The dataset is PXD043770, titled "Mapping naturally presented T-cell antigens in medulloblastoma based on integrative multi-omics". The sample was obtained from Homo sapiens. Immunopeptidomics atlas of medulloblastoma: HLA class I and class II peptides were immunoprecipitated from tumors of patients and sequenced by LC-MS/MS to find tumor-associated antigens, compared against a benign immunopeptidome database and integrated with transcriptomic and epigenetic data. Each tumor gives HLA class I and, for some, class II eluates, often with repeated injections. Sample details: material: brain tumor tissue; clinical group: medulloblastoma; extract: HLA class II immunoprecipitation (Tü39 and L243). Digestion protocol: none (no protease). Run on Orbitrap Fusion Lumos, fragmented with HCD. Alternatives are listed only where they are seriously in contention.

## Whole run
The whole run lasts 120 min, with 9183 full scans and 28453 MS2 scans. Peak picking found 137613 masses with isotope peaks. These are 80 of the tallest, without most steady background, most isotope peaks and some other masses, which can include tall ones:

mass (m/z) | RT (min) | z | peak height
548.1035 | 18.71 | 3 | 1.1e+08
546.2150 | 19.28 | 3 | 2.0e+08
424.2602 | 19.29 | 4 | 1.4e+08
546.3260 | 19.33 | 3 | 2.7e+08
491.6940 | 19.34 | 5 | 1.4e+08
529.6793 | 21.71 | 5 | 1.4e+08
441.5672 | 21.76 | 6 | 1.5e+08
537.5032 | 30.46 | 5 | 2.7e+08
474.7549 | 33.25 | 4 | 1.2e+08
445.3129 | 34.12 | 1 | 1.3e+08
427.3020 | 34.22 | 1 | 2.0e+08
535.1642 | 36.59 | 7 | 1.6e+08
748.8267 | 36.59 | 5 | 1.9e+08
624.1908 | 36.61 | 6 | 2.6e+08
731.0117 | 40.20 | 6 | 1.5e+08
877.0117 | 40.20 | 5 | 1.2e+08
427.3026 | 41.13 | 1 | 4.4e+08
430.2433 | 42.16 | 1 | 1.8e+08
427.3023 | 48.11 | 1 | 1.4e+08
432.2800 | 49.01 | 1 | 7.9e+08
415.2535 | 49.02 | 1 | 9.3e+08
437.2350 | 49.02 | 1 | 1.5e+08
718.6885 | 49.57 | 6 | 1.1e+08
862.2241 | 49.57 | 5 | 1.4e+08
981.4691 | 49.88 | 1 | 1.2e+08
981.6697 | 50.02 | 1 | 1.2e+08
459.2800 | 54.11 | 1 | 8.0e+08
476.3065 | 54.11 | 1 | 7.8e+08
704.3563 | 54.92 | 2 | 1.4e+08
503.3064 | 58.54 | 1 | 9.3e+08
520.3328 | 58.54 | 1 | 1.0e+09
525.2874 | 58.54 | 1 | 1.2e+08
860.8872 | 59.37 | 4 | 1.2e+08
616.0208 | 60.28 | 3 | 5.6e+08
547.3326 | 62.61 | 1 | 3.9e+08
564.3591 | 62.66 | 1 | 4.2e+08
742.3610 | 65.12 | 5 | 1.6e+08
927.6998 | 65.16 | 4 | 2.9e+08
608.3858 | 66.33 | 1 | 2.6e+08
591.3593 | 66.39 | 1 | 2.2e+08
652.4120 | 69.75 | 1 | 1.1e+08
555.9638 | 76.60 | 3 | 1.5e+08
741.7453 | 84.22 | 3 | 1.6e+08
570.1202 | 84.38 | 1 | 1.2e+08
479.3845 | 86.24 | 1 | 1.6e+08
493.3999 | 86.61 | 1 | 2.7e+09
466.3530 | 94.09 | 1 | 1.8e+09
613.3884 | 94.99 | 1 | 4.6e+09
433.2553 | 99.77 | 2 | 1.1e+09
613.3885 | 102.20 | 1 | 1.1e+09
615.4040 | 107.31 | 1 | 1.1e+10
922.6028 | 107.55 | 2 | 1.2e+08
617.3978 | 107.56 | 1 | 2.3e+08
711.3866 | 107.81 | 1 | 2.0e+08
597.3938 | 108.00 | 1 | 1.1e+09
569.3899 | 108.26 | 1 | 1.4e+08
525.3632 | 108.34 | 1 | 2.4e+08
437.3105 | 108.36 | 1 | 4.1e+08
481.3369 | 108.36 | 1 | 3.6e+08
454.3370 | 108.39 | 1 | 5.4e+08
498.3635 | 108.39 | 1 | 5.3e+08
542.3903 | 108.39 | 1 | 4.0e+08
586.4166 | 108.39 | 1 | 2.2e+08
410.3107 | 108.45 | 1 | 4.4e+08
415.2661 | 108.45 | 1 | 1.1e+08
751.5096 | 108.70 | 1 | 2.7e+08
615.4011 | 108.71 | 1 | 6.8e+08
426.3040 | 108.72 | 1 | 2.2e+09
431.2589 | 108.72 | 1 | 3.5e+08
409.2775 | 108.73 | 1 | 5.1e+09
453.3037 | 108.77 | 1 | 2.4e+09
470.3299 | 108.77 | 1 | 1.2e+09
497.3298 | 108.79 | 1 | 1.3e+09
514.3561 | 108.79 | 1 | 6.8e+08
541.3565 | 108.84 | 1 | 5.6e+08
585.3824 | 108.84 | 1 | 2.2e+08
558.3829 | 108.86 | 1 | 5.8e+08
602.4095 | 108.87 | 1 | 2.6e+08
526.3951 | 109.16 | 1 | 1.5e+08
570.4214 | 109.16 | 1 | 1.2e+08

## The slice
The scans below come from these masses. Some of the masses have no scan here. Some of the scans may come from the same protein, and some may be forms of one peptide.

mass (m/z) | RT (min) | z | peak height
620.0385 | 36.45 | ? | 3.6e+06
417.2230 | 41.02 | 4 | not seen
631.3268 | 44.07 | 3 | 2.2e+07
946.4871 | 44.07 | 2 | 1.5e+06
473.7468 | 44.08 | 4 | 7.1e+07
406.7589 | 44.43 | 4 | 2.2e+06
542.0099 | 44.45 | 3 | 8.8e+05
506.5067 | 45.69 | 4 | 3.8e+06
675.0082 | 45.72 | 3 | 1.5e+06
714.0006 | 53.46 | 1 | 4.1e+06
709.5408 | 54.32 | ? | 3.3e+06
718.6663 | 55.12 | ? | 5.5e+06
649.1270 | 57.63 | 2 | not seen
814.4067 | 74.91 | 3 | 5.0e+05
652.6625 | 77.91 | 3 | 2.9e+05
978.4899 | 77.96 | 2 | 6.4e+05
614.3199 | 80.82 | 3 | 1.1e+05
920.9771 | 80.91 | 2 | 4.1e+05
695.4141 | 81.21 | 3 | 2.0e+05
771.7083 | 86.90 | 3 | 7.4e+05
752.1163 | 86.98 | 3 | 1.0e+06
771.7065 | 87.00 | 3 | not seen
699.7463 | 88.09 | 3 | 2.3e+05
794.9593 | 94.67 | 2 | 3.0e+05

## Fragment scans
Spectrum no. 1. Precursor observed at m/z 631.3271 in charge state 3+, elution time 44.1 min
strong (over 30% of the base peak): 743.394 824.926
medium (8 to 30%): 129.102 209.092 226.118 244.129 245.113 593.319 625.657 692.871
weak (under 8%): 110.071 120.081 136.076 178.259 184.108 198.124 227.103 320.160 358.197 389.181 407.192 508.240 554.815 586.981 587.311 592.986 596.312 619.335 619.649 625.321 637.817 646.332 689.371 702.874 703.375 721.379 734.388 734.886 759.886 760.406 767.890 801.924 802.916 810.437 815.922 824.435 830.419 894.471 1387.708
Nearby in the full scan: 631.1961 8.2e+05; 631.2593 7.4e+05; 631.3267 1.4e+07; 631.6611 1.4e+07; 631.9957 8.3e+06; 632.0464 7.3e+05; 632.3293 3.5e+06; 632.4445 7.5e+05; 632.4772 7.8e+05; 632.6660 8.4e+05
Fragment ions: 245.11 y2, 358.20 y3, 554.82 y9++, 619.34 y10++, 692.87 y11++, 743.39 y12++, 824.93 y13++, 592.99 y14+++, 244.13 b2, 407.19 b3, 508.24 b4, 767.89 b12++, 824.44 b13++, 734.39 y6-H2O, 734.89 y12-NH3++, 226.12 b2-H2O, 227.10 b2-NH3, 389.18 b3-H2O, 815.92 b13-NH3++, 625.32 precursor-H2O+++, 625.66 precursor-NH3+++, 110.07 immonium H, 120.08 immonium F, 136.08 immonium Y, 593.32 y14+++ iso1
Peptide: DKYTFELSRRTHLPE (confidence 0.99)
Source protein: Vitamin D-binding protein (GC, P02774)

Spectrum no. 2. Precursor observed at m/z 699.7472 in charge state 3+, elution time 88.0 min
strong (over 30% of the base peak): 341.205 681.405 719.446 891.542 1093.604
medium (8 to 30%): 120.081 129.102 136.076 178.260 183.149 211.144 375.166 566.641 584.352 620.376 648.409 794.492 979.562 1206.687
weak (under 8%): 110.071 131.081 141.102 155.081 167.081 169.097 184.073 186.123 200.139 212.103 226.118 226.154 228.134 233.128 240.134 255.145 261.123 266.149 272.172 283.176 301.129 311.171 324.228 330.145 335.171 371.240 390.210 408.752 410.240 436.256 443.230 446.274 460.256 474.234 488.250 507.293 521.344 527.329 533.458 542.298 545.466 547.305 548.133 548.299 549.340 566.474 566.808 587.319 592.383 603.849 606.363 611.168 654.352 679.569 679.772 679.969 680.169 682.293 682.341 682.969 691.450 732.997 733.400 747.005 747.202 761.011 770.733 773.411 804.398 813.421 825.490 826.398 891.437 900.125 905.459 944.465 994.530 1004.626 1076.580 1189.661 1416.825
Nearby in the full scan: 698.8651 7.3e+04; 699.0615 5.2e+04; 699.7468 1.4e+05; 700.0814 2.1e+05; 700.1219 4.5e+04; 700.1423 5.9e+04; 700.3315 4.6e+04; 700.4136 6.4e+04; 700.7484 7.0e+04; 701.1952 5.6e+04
Fragment ions: 272.17 y2, 371.24 y3, 186.12 y3++, 527.33 y5, 584.35 y6, 681.41 y7, 341.21 y7++, 794.49 y8, 891.54 y9, 446.27 y9++, 1004.63 y10, 169.10 b2, 240.13 b3, 507.29 b6, 620.38 b7, 719.45 b8, 979.56 b10, 1093.60 b11, 1206.69 b12, 1416.83 b14, 255.15 y2-NH3, 1076.58 b11-NH3, 1189.66 b12-NH3, 141.10 a2, 592.38 a7, 691.45 a8, 155.08 int. GP, 183.15 int. PL-CO, 200.14 int. NL-CO, 211.14 int. PL, 212.10 int. PGG, 226.12 int. PAG, 228.13 int. NL, 233.13 int. PY-CO, 261.12 int. PY, 311.17 int. PGGV, 324.23 int. PLI, 375.17 int. PYN, 410.24 int. PGGVV, 436.26 int. PAGPL, 474.23 int. VPYN, 488.25 int. PYNL, 549.34 int. PAGPLI, 136.08 immonium Y
Peptide: APAGPLIVPYNLPLPGGVVPR (confidence 0.98)
Source protein: Galectin-3 (LGALS3, P17931)

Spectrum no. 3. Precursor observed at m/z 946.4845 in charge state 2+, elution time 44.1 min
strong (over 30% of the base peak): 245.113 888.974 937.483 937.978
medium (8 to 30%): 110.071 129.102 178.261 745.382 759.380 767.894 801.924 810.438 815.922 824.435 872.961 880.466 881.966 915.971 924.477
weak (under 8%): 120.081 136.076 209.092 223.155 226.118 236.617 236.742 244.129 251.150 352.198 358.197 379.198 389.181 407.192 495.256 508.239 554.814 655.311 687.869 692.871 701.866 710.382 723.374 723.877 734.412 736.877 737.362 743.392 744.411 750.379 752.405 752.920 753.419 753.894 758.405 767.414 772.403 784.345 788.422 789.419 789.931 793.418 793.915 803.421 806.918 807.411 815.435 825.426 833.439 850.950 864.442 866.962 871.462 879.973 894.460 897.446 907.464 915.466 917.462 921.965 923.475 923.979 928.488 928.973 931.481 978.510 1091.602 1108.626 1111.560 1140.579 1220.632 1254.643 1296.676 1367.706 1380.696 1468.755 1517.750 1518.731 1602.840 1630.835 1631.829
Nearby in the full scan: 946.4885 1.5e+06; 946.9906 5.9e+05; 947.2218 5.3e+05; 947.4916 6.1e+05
Same neutral mass as scan 1, at another charge and at about the same time. The peaks in common include that scan's b4, b12++, b13++, y2, y3, y9++, y11++ and y12++.
Fragment ions: 245.11 y2, 358.20 y3, 495.26 y4, 752.41 y6, 1108.63 y9, 554.81 y9++, 692.87 y11++, 743.39 y12++, 888.97 y14++, 244.13 b2, 407.19 b3, 508.24 b4, 655.31 b5, 784.35 b6, 897.45 b7, 1140.58 b9, 1296.68 b10, 767.89 b12++, 824.44 b13++, 872.96 b14++, 978.51 y8-NH3, 1091.60 y9-NH3, 1220.63 y10-NH3, 1367.71 y11-NH3, 1468.76 y12-NH3, 1631.83 y13-NH3, 879.97 y14-H2O++, 880.47 y14-NH3++, 226.12 b2-H2O, 389.18 b3-H2O, 1380.70 b11-NH3, 1517.75 b12-NH3, 759.38 b12-NH3++, 1630.84 b13-NH3, 815.44 b13-H2O++, 815.92 b13-NH3++, 864.44 b14-NH3++, 379.20 a3, 937.48 precursor-H2O++, 937.98 precursor-NH3++, 223.16 int. HL-CO, 251.15 int. HL, 352.20 int. THL, 110.07 immonium H, 120.08 immonium F, 136.08 immonium Y
Peptide: DKYTFELSRRTHLPE (confidence 0.99)
Source protein: Vitamin D-binding protein (GC, P02774)

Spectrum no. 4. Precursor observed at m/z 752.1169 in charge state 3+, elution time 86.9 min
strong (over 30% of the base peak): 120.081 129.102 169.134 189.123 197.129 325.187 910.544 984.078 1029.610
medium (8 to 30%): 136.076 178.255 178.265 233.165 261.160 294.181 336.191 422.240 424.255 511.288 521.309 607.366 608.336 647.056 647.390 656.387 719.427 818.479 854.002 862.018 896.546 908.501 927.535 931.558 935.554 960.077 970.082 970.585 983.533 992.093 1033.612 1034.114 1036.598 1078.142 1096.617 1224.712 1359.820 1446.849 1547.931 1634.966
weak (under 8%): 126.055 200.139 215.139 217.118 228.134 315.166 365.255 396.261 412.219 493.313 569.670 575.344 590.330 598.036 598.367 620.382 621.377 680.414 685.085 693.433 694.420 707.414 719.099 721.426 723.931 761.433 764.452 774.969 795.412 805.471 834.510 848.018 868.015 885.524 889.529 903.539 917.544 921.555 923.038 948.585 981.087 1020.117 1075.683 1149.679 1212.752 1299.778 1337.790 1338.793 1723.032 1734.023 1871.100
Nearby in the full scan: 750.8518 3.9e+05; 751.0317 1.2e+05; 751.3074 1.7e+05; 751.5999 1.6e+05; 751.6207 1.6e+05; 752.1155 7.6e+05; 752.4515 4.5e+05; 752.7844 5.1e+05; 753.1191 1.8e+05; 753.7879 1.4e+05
Fragment ions: 189.12 y2, 336.19 y3, 983.53 y9, 1096.62 y10, 1224.71 y11, 1337.79 y12, 1547.93 y14, 1634.97 y15, 1734.02 y16, 931.56 y17++, 981.09 y18++, 1029.61 y19++, 1078.14 y20++, 197.13 b2, 294.18 b3, 521.31 b5, 620.38 b6, 707.41 b7, 917.54 b9, 868.02 b16++, 903.54 b17++, 960.08 b18++, 1033.61 b19++, 908.50 y8-H2O, 923.04 y17-NH3++, 169.13 a2, 493.31 a5, 200.14 int. VQ-CO, 228.13 int. VQ, 233.17 int. LF-CO, 261.16 int. LF, 315.17 int. QVS, 325.19 int. PVQ, 412.22 int. QVSP, 422.24 int. PPVQ, 424.26 int. PVQV, 511.29 int. PVQVS, 120.08 immonium F, 136.08 immonium Y, 1034.11 b19++ iso1, 1338.79 y12 iso1
Peptide: VPPVQVSPLIKLGRYSALFLG (confidence 0.99)
Source protein: ATP synthase F(0) complex subunit e, mitochondrial (ATP5ME, P56385)

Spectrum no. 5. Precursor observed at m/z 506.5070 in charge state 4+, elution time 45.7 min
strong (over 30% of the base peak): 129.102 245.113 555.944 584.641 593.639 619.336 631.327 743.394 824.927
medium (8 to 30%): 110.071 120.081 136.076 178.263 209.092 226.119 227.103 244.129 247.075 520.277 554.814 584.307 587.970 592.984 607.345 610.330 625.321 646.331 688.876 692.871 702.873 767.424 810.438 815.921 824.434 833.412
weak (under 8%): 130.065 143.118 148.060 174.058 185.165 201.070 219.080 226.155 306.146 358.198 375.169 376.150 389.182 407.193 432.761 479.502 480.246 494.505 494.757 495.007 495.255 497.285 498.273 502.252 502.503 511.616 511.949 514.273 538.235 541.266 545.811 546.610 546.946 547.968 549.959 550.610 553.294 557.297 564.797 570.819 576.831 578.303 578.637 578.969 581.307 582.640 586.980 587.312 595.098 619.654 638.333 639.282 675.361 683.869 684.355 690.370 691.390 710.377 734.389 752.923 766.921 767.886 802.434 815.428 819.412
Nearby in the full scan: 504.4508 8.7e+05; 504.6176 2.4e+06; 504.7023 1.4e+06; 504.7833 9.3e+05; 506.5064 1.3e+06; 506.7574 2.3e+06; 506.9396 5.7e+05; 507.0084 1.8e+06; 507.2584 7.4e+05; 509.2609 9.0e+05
Against scan 1, the neutral mass is about 131.04 Da heavier. The peaks in common include that scan's y2, y3, y9++, y10++, y11++, y12++, y13++ and y14+++. Moved by the same mass, divided by the ion's charge: scan 1's b2 to 375.17 (b3 here), b3 to 538.24 (b4 here), b4 to 639.28 (b5 here), b12++ to 833.41 (b13++ here).
Fragment ions: 148.06 y1, 245.11 y2, 358.20 y3, 495.26 y4, 498.27 y8++, 554.81 y9++, 619.34 y10++, 692.87 y11++, 743.39 y12++, 824.93 y13++, 592.98 y14+++, 631.33 y15+++, 247.08 b2, 375.17 b3, 538.24 b4, 639.28 b5, 833.41 b13++, 555.94 b13+++, 593.64 b14+++, 227.10 y2-H2O, 734.39 y6-H2O, 545.81 y9-H2O++, 610.33 y10-H2O++, 683.87 y11-H2O++, 684.36 y11-NH3++, 815.92 y13-H2O++, 219.08 a2, 502.25 precursor-NH3++++, 244.13 int. DK, 407.19 int. DKY, 110.07 immonium H, 120.08 immonium F, 136.08 immonium Y, 502.50 precursor-NH3++++ iso1
Peptide: MDKYTFELSRRTHLPE (confidence 0.99)
Source protein: Vitamin D-binding protein (GC, P02774)

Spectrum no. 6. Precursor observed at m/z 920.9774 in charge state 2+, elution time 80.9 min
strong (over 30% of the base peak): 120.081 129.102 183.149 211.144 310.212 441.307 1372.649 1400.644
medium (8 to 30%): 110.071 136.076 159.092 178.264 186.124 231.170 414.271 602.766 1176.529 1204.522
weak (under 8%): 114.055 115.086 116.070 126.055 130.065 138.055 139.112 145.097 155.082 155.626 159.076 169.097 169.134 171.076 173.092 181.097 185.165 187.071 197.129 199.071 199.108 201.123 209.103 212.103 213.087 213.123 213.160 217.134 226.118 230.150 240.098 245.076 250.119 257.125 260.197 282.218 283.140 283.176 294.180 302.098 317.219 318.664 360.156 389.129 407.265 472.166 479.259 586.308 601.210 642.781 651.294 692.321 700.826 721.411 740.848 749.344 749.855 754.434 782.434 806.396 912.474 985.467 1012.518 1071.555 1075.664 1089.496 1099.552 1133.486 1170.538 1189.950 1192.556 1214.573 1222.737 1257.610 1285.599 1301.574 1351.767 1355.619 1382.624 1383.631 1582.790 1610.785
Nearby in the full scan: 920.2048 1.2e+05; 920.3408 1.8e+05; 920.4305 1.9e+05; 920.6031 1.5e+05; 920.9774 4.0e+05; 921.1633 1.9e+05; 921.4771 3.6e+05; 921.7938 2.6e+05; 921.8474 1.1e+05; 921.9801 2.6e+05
Fragment ions: 231.17 y2, 441.31 y4, 1075.66 y10, 1222.74 y11, 1351.77 y12, 187.07 b2, 302.10 b3, 389.13 b4, 1133.49 b10, 1204.52 b11, 602.77 b11++, 1301.57 b12, 651.29 b12++, 1400.64 b13, 700.83 b13++, 749.34 b14++, 1610.79 b15, 213.16 y2-H2O, 472.17 b5-H2O, 601.21 b6-H2O, 642.78 b12-NH3++, 1382.62 b13-H2O, 1383.63 b13-NH3, 159.08 a2, 1176.53 a11, 1372.65 a13, 1582.79 a15, 283.14 int. PNA, 294.18 int. PVP, 310.21 int. VPL, 407.27 int. PVPL, 479.26 int. PNAPV, 120.08 immonium F
Peptide: DADSTEFRPNAPVPLVI (confidence 0.99)
Source protein: CTP synthase 2 (CTPS2, Q9NRF8)

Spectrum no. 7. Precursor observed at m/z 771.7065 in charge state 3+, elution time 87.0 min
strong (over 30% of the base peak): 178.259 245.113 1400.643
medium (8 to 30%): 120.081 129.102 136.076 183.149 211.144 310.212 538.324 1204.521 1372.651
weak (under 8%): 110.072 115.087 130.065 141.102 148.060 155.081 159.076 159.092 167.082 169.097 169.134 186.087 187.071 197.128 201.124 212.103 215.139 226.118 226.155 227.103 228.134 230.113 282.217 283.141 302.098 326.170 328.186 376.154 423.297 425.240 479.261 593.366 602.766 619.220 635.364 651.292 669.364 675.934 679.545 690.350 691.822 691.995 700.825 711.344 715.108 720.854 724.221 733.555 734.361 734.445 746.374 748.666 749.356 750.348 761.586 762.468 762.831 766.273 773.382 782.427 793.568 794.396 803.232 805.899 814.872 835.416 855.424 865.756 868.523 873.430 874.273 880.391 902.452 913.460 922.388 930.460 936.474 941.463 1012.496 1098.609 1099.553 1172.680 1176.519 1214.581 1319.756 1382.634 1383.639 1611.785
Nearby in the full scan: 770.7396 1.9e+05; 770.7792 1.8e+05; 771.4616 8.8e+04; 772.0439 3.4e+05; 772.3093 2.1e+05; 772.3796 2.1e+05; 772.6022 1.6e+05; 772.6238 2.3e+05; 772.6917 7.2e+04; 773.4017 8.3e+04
Compared with scan 6, the neutral mass is about 472.16 Da heavier. Shared peaks include scan 6's b2, b3, b11, b11++, b12++, b13, b13++ and b14++.
Fragment ions: 148.06 y1, 245.11 y2, 376.15 y3, 1099.55 y20++, 187.07 b2, 302.10 b3, 619.22 b6, 922.39 b8, 1204.52 b11, 602.77 b11++, 651.29 b12++, 1400.64 b13, 700.83 b13++, 749.36 b14++, 805.90 b15++, 855.42 b16++, 227.10 y2-H2O, 1382.63 b13-H2O, 691.82 b13-H2O++, 159.08 a2, 1372.65 a13, 141.10 int. AP-CO, 169.10 int. AP, 169.13 int. PV-CO, 183.15 int. PL-CO, 186.09 int. NA, 197.13 int. PV, 211.14 int. PL, 212.10 int. PN, 283.14 int. PNA, 310.21 int. VPL, 328.19 int. VID, 423.30 int. PLVI, 479.26 int. PNAPV, 538.32 int. PLVID, 669.36 int. PLVIDM, 120.08 immonium F, 1383.64 b13-H2O iso1
Peptide: DADSTEFRPNAPVPLVIDMPE (confidence 0.99)
Source protein: CTP synthase 2 (CTPS2, Q9NRF8)

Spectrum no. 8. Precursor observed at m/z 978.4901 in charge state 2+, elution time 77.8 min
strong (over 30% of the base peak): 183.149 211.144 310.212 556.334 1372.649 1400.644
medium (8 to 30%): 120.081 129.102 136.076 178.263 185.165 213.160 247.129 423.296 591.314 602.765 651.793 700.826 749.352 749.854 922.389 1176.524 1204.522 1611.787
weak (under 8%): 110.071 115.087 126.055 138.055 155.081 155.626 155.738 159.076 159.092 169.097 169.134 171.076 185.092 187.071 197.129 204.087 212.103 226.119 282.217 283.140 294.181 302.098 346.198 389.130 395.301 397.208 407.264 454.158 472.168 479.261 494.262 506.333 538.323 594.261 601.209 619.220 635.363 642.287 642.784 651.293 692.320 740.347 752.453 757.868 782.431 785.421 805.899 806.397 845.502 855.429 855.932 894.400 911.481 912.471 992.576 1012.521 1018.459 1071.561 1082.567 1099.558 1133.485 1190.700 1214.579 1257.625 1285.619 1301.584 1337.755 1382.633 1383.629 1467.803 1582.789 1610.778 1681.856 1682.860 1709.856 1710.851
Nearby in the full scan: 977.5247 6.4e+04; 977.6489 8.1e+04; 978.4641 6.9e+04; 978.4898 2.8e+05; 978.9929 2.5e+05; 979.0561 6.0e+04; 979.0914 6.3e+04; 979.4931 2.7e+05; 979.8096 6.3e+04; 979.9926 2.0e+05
Compared with scan 6, the neutral mass is about 115.03 Da heavier. Shared peaks include scan 6's b11, b11++, b12, b12++, b13, b13++, b14++ and b15. Shifted by that mass: that scan's y2 to 346.20 (y3 here), y4 to 556.33 (y5 here), y11 to 1337.76 (y12 here).
Fragment ions: 247.13 y2, 346.20 y3, 556.33 y5, 752.45 y7, 1337.76 y12, 187.07 b2, 302.10 b3, 389.13 b4, 619.22 b6, 922.39 b8, 1133.49 b10, 1204.52 b11, 602.77 b11++, 1301.58 b12, 651.29 b12++, 1400.64 b13, 700.83 b13++, 749.35 b14++, 1610.78 b15, 805.90 b15++, 1709.86 b16, 855.43 b16++, 538.32 y5-H2O, 912.47 y17-NH3++, 472.17 b5-H2O, 601.21 b6-H2O, 642.29 b12-H2O++, 642.78 b12-NH3++, 1382.63 b13-H2O, 1383.63 b13-NH3, 740.35 b14-H2O++, 159.08 a2, 894.40 a8, 1176.52 a11, 1372.65 a13, 1582.79 a15, 1681.86 a16, 283.14 int. PNA, 294.18 int. PVP, 310.21 int. VPL, 407.26 int. PVPL, 423.30 int. PLVI, 479.26 int. PNAPV, 506.33 int. PVPLV, 120.08 immonium F, 651.79 b12++ iso1, 749.85 b14++ iso1, 806.40 b15++ iso1, 855.93 b16++ iso1, 1611.79 b15 iso1, 1682.86 a16 iso1, 1710.85 b16 iso1
Peptide: DADSTEFRPNAPVPLVID (confidence 0.99)
Source protein: CTP synthase 2 (CTPS2, Q9NRF8)

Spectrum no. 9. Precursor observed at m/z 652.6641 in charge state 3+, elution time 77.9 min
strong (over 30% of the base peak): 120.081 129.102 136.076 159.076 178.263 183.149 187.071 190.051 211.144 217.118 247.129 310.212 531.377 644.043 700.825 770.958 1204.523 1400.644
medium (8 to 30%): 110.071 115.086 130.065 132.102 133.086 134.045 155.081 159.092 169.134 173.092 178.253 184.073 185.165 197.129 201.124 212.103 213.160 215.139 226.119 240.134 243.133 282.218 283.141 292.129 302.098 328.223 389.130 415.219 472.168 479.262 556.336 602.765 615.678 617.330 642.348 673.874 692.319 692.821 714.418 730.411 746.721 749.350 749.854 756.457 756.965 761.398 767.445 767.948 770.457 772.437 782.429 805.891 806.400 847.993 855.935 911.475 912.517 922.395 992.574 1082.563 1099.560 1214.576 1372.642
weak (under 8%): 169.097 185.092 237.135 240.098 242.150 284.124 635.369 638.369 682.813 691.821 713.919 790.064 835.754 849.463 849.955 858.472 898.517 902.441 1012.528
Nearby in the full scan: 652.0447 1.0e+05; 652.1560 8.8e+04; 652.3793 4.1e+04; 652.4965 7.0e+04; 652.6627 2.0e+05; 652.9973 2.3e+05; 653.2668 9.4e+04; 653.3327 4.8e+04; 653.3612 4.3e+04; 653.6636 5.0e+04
The same neutral mass as scan 8, in a different charge state and at about the same time. The peaks in common include that scan's b11, b11++, b13, b13++, b14++, b15++, y2 and y5.
Fragment ions: 134.05 y1, 247.13 y2, 556.34 y5, 187.07 b2, 302.10 b3, 389.13 b4, 922.40 b8, 1204.52 b11, 602.77 b11++, 1400.64 b13, 700.83 b13++, 749.35 b14++, 805.89 b15++, 472.17 b5-H2O, 691.82 b13-H2O++, 692.32 b13-NH3++, 159.08 a2, 1372.64 a13, 283.14 int. PNA, 310.21 int. VPL, 479.26 int. PNAPV, 120.08 immonium F, 692.82 b13-NH3++ iso1, 749.85 b14++ iso1, 806.40 b15++ iso1
Peptide: DADSTEFRPNAPVPLVID (confidence 0.99)
Source protein: CTP synthase 2 (CTPS2, Q9NRF8)

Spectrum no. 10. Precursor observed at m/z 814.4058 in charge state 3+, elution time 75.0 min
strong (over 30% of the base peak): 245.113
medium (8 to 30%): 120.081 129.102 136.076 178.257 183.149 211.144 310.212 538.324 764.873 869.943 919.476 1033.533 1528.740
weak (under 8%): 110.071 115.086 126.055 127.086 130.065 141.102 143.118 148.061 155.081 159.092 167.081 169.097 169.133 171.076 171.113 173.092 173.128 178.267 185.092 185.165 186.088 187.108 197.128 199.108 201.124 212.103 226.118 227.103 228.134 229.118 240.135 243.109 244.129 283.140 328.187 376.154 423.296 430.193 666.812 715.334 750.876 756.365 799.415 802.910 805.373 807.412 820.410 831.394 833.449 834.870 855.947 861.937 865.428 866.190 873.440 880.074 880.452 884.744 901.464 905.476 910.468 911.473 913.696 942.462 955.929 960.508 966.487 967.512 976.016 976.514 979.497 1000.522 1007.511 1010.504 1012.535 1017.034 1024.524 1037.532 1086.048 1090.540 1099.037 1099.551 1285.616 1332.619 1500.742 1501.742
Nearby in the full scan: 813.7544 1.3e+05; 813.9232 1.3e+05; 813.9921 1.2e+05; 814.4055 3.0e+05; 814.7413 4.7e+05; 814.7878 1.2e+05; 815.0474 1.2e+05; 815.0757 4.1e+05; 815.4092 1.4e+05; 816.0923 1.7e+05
Compared with scan 7, this peptide measures about 128.10 Da heavier. The peaks in common include that scan's y1, y2, y3 and y20++. Moved by the same mass, divided by the ion's charge: that scan's b3 to 430.19 (b4 here), b11 to 1332.62 (b12 here), b11++ to 666.81 (b12++ here), b12++ to 715.33 (b13++ here), b13 to 1528.74 (b14 here).
Fragment ions: 148.06 y1, 245.11 y2, 376.15 y3, 1012.54 y9, 1099.55 y20++, 244.13 b2, 430.19 b4, 1332.62 b12, 666.81 b12++, 715.33 b13++, 1528.74 b14, 764.87 b14++, 869.94 b16++, 919.48 b17++, 976.02 b18++, 1033.53 b19++, 226.12 b2-H2O, 227.10 b2-NH3, 756.37 b14-NH3++, 910.47 b17-H2O++, 967.51 b18-NH3++, 1024.52 b19-H2O++, 1090.54 b20-NH3++, 1500.74 a14, 141.10 int. AP-CO, 169.10 int. AP, 169.13 int. PV-CO, 183.15 int. PL-CO, 186.09 int. NA, 197.13 int. PV, 201.12 int. ID-CO, 211.14 int. PL, 212.10 int. PN, 229.12 int. ID, 283.14 int. PNA, 310.21 int. VPL, 328.19 int. VID, 423.30 int. PLVI, 538.32 int. PLVID, 120.08 immonium F, 976.51 b18++ iso1, 1501.74 a14 iso1
Peptide: KDADSTEFRPNAPVPLVIDMPE (confidence 0.99)
Source protein: CTP synthase 2 (CTPS2, Q9NRF8)

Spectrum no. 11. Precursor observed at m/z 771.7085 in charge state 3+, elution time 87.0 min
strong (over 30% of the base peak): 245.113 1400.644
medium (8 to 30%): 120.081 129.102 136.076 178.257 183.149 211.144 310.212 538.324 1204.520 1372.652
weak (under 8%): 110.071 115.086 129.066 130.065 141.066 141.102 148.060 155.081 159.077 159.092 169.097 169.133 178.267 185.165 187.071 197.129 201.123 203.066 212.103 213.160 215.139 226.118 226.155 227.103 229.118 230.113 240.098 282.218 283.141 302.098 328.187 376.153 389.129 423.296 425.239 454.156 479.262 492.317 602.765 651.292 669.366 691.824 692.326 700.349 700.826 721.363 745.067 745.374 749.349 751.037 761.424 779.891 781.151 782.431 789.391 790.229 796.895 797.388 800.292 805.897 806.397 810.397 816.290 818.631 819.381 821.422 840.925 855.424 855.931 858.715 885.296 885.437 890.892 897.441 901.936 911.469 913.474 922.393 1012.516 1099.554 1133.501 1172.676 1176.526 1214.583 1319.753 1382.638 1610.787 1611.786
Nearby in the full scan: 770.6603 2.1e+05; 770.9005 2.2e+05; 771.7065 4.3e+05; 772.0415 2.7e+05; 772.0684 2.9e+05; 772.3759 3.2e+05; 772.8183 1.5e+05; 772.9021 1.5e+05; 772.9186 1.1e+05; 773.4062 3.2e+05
The same precursor as scan 7 and at about the same time. Recurring here: that scan's b13++, b14++, b15++, b16++, y1, y2, y3 and y20++.
Fragment ions: 148.06 y1, 245.11 y2, 376.15 y3, 913.47 y8, 1099.55 y20++, 187.07 b2, 302.10 b3, 389.13 b4, 922.39 b8, 1133.50 b10, 1204.52 b11, 602.77 b11++, 651.29 b12++, 1400.64 b13, 700.83 b13++, 749.35 b14++, 1610.79 b15, 805.90 b15++, 855.42 b16++, 227.10 y2-H2O, 1382.64 b13-H2O, 691.82 b13-H2O++, 796.90 b15-H2O++, 797.39 b15-NH3++, 159.08 a2, 1176.53 a11, 1372.65 a13, 141.10 int. AP-CO, 169.10 int. AP, 169.13 int. PV-CO, 183.15 int. PL-CO, 185.17 int. LV-CO, 197.13 int. PV, 201.12 int. ID-CO, 203.07 int. DS, 211.14 int. PL, 212.10 int. PN, 213.16 int. LV, 229.12 int. ID, 283.14 int. PNA, 310.21 int. VPL, 328.19 int. VID, 423.30 int. PLVI, 479.26 int. PNAPV, 538.32 int. PLVID, 669.37 int. PLVIDM, 120.08 immonium F, 806.40 b15++ iso1, 855.93 b16++ iso1
Peptide: DADSTEFRPNAPVPLVIDMPE (confidence 0.99)
Source protein: CTP synthase 2 (CTPS2, Q9NRF8)

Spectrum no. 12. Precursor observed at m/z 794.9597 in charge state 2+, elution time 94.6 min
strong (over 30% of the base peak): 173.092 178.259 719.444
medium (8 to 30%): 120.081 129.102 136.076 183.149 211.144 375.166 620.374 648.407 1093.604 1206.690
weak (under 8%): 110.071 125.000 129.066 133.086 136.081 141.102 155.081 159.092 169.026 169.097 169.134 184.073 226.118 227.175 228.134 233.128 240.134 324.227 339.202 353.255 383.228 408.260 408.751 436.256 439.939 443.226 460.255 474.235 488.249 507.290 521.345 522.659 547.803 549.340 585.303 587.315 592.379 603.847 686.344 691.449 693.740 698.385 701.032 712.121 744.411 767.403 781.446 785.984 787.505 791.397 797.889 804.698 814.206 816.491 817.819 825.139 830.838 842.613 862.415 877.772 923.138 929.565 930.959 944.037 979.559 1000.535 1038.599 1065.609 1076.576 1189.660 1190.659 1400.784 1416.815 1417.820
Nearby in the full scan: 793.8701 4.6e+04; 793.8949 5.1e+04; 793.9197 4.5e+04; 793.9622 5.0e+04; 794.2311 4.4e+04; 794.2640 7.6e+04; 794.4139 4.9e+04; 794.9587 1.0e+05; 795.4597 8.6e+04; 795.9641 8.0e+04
Against scan 2, the neutral mass is about 508.31 Da lighter. Shared peaks include scan 2's b3, b6, b7, b8, b10, b11, b12 and b14. Shifted by that mass: that scan's y7 to 173.09 (y2 here), y9 to 383.23 (y4 here).
Fragment ions: 173.09 y2, 383.23 y4, 169.10 b2, 240.13 b3, 507.29 b6, 620.37 b7, 719.44 b8, 816.49 b9, 979.56 b10, 1093.60 b11, 1206.69 b12, 1416.82 b14, 155.08 y2-H2O, 1065.61 y10-NH3, 1076.58 b11-NH3, 1189.66 b12-NH3, 141.10 a2, 592.38 a7, 691.45 a8, 129.07 int. AG, 183.15 int. PL-CO, 211.14 int. PL, 226.12 int. PAG, 227.18 int. LI, 228.13 int. NL, 324.23 int. PLI, 339.20 int. AGPL, 375.17 int. PYN, 436.26 int. PAGPL, 474.24 int. VPYN, 488.25 int. PYNL, 549.34 int. PAGPLI, 585.30 int. PYNLP, 698.39 int. PYNLPL, 136.08 immonium Y, 1417.82 b14 iso1
Peptide: APAGPLIVPYNLPLPG (confidence 0.98)
Source protein: Galectin-3 (LGALS3, P17931)

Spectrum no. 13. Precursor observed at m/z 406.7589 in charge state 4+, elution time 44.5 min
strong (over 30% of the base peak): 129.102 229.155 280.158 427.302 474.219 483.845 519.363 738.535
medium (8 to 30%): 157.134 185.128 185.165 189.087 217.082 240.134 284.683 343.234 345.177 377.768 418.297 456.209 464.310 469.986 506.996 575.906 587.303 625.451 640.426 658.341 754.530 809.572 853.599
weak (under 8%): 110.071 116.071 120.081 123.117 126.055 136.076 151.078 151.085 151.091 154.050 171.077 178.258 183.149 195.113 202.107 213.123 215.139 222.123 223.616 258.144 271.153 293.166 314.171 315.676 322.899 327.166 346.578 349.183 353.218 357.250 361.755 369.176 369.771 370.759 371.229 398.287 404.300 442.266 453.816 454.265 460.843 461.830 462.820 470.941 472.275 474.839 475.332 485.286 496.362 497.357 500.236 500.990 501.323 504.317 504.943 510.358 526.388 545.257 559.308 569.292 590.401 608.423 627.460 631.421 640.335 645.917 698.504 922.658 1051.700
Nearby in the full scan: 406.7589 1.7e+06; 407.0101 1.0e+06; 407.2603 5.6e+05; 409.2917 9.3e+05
Fragment ions: 229.16 y2, 357.25 y3, 754.53 y6, 377.77 y6++, 853.60 y7, 427.30 y7++, 483.85 y8++, 322.90 y8+++, 519.36 y9++, 346.58 y9+++, 575.91 y10++, 640.43 y11++, 469.99 y12+++, 217.08 b2, 345.18 b3, 474.22 b4, 587.30 b5, 658.34 b6, 475.33 y8-NH3++, 631.42 y11-H2O++, 327.17 b3-H2O, 456.21 b4-H2O, 569.29 b5-H2O, 640.34 b6-H2O, 189.09 a2, 559.31 a5, 157.13 int. LA-CO, 185.13 int. LA, 240.13 int. EK-H2O, 258.14 int. EK, 314.17 int. ELA, 353.22 int. KEL-H2O, 371.23 int. KEL, 398.29 int. KRL, 442.27 int. KELA, 497.36 int. LVKR
Peptide: SEKELALVKRLKPL (confidence 0.99)
Source protein: Cation-dependent mannose-6-phosphate receptor (M6PR, P20645)

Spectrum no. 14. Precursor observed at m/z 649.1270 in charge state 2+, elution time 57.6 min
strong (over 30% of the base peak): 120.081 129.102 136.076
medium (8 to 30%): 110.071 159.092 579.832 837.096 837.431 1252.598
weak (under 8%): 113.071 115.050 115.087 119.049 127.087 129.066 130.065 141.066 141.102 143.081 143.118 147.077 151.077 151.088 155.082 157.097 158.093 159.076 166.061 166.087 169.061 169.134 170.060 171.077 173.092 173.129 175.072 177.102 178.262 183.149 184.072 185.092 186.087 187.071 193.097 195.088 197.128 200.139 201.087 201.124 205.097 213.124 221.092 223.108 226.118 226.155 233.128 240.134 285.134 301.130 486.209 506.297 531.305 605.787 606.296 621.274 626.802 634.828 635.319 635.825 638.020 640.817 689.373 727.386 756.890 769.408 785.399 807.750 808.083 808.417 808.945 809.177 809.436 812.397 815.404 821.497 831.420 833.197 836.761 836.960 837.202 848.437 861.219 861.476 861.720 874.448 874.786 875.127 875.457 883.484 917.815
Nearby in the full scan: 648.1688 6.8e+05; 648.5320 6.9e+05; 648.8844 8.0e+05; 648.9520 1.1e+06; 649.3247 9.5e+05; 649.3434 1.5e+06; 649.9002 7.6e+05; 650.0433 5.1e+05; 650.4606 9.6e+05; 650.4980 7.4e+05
Fragment ions: no assignments
Peptide: no peptide assigned

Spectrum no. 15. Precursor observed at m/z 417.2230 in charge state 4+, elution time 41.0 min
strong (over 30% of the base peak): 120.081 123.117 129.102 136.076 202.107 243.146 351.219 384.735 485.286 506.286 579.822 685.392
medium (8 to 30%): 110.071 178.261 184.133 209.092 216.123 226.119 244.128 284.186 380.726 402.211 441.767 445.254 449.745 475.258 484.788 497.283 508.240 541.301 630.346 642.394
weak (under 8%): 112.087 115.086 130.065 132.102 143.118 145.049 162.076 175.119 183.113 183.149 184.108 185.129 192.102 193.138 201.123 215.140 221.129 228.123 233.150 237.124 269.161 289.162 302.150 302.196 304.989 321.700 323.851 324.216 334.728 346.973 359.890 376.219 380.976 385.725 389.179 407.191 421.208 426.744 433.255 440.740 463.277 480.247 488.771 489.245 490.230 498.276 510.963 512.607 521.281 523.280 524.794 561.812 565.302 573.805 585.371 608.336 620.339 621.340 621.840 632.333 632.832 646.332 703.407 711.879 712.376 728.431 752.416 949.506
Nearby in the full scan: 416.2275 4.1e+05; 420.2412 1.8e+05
Compared with scan 3, this peptide measures about 226.09 Da lighter. The peaks in common include that scan's b2, b3 and b4. Moved by the same mass, divided by the ion's charge: scan 3's y3 to 132.10 (y1 here), y4 to 269.16 (y2 here), y9++ to 441.77 (y7++ here), y11++ to 579.82 (y9++ here), y12++ to 630.35 (y10++ here).
Fragment ions: 132.10 y1, 269.16 y2, 441.77 y7++, 506.29 y8++, 579.82 y9++, 630.35 y10++, 711.88 y11++, 244.13 b2, 407.19 b3, 508.24 b4, 752.42 y6-NH3, 376.22 y6-H2O++, 433.26 y7-NH3++, 497.28 y8-H2O++, 621.34 y10-H2O++, 226.12 b2-H2O, 389.18 b3-H2O, 490.23 b4-H2O, 480.25 a4, 110.07 immonium H, 112.09 immonium R-NH3, 120.08 immonium F, 136.08 immonium Y, 621.84 y10-H2O++ iso1, 712.38 y11++ iso1
Peptide: DKYTFELSRRTHL (confidence 0.99)
Source protein: Vitamin D-binding protein (GC, P02774)

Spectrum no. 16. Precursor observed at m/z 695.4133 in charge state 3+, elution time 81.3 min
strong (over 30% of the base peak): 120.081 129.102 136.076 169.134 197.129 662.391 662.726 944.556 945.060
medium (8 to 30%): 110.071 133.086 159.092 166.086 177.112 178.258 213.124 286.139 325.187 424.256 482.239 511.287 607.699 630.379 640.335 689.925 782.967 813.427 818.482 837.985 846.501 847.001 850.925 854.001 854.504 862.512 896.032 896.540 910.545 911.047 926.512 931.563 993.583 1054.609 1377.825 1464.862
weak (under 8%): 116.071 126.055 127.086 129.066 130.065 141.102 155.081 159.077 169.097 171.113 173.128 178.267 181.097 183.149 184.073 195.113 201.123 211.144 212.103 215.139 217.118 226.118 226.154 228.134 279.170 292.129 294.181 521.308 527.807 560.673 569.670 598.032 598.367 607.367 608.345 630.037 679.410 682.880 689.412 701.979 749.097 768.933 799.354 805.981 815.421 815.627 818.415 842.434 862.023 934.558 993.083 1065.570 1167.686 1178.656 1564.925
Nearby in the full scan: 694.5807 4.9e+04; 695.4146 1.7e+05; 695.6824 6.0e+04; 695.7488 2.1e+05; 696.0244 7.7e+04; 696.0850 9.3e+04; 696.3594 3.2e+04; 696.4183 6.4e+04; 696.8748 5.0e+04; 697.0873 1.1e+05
Compared with scan 4, this peptide measures about 170.11 Da lighter. Recurring here: scan 4's b2, b3 and b5. Shifted by that mass: scan 4's y3 to 166.09 (y1 here), y9 to 813.43 (y7 here), y10 to 926.51 (y8 here), y11 to 1054.61 (y9 here), y12 to 1167.69 (y10 here).
Fragment ions: 166.09 y1, 279.17 y2, 813.43 y7, 926.51 y8, 1054.61 y9, 527.81 y9++, 1167.69 y10, 1377.83 y12, 689.41 y12++, 1464.86 y13, 846.50 y15++, 896.03 y16++, 944.56 y17++, 630.04 y17+++, 993.08 y18++, 662.39 y18+++, 197.13 b2, 294.18 b3, 521.31 b5, 837.99 y15-NH3++, 169.13 a2, 325.19 int. PVQ, 424.26 int. PVQV, 511.29 int. PVQVS, 608.35 int. PPVQVS, 120.08 immonium F, 136.08 immonium Y, 662.73 y18+++ iso1, 847.00 y15++ iso1, 896.54 y16++ iso1, 945.06 y17++ iso1
Peptide: VPPVQVSPLIKLGRYSALF (confidence 0.99)
Source protein: ATP synthase F(0) complex subunit e, mitochondrial (ATP5ME, P56385)

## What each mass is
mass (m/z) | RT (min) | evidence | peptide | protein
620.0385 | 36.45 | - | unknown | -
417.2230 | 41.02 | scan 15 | DKYTFELSRRTHL | GC
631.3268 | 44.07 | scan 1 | DKYTFELSRRTHLPE | GC
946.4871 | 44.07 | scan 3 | DKYTFELSRRTHLPE | GC
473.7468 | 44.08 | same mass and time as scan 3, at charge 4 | DKYTFELSRRTHLPE | GC
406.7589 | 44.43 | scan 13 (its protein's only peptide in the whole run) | SEKELALVKRLKPL | M6PR (rests on one peptide)
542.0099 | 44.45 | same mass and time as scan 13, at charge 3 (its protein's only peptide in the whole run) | SEKELALVKRLKPL | M6PR (rests on one peptide)
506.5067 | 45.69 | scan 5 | MDKYTFELSRRTHLPE | GC
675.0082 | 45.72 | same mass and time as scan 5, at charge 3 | MDKYTFELSRRTHLPE | GC
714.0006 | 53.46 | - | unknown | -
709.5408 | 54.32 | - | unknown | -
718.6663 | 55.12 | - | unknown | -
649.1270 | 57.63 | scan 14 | unknown | -
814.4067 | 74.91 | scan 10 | KDADSTEFRPNAPVPLVIDMPE | CTPS2
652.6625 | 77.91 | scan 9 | DADSTEFRPNAPVPLVID | CTPS2
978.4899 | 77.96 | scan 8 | DADSTEFRPNAPVPLVID | CTPS2
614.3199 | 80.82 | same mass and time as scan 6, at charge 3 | DADSTEFRPNAPVPLVI | CTPS2
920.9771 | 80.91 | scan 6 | DADSTEFRPNAPVPLVI | CTPS2
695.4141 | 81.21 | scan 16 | VPPVQVSPLIKLGRYSALF | ATP5ME
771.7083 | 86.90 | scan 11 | DADSTEFRPNAPVPLVIDMPE | CTPS2
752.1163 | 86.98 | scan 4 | VPPVQVSPLIKLGRYSALFLG | ATP5ME
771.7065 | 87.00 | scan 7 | DADSTEFRPNAPVPLVIDMPE | CTPS2
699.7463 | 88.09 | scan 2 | APAGPLIVPYNLPLPGGVVPR | LGALS3
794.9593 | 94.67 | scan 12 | APAGPLIVPYNLPLPG | LGALS3

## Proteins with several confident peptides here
- Scans 1, 3, 5 and 15: 3 peptides of Vitamin D-binding protein (GC, P02774). These scans cover residues 343-358 of its 474 residues.
- Scans 2 and 12: 2 peptides of Galectin-3 (LGALS3, P17931). These scans cover residues 109-129 of its 250 residues.
- Scans 4 and 16: 2 peptides of ATP synthase F(0) complex subunit e, mitochondrial (ATP5ME, P56385). These scans cover residues 2-22 of its 69 residues.
- Scans 6, 7, 8, 9, 10 and 11: 4 peptides of CTP synthase 2 (CTPS2, Q9NRF8). These scans cover residues 417-438 of its 586 residues.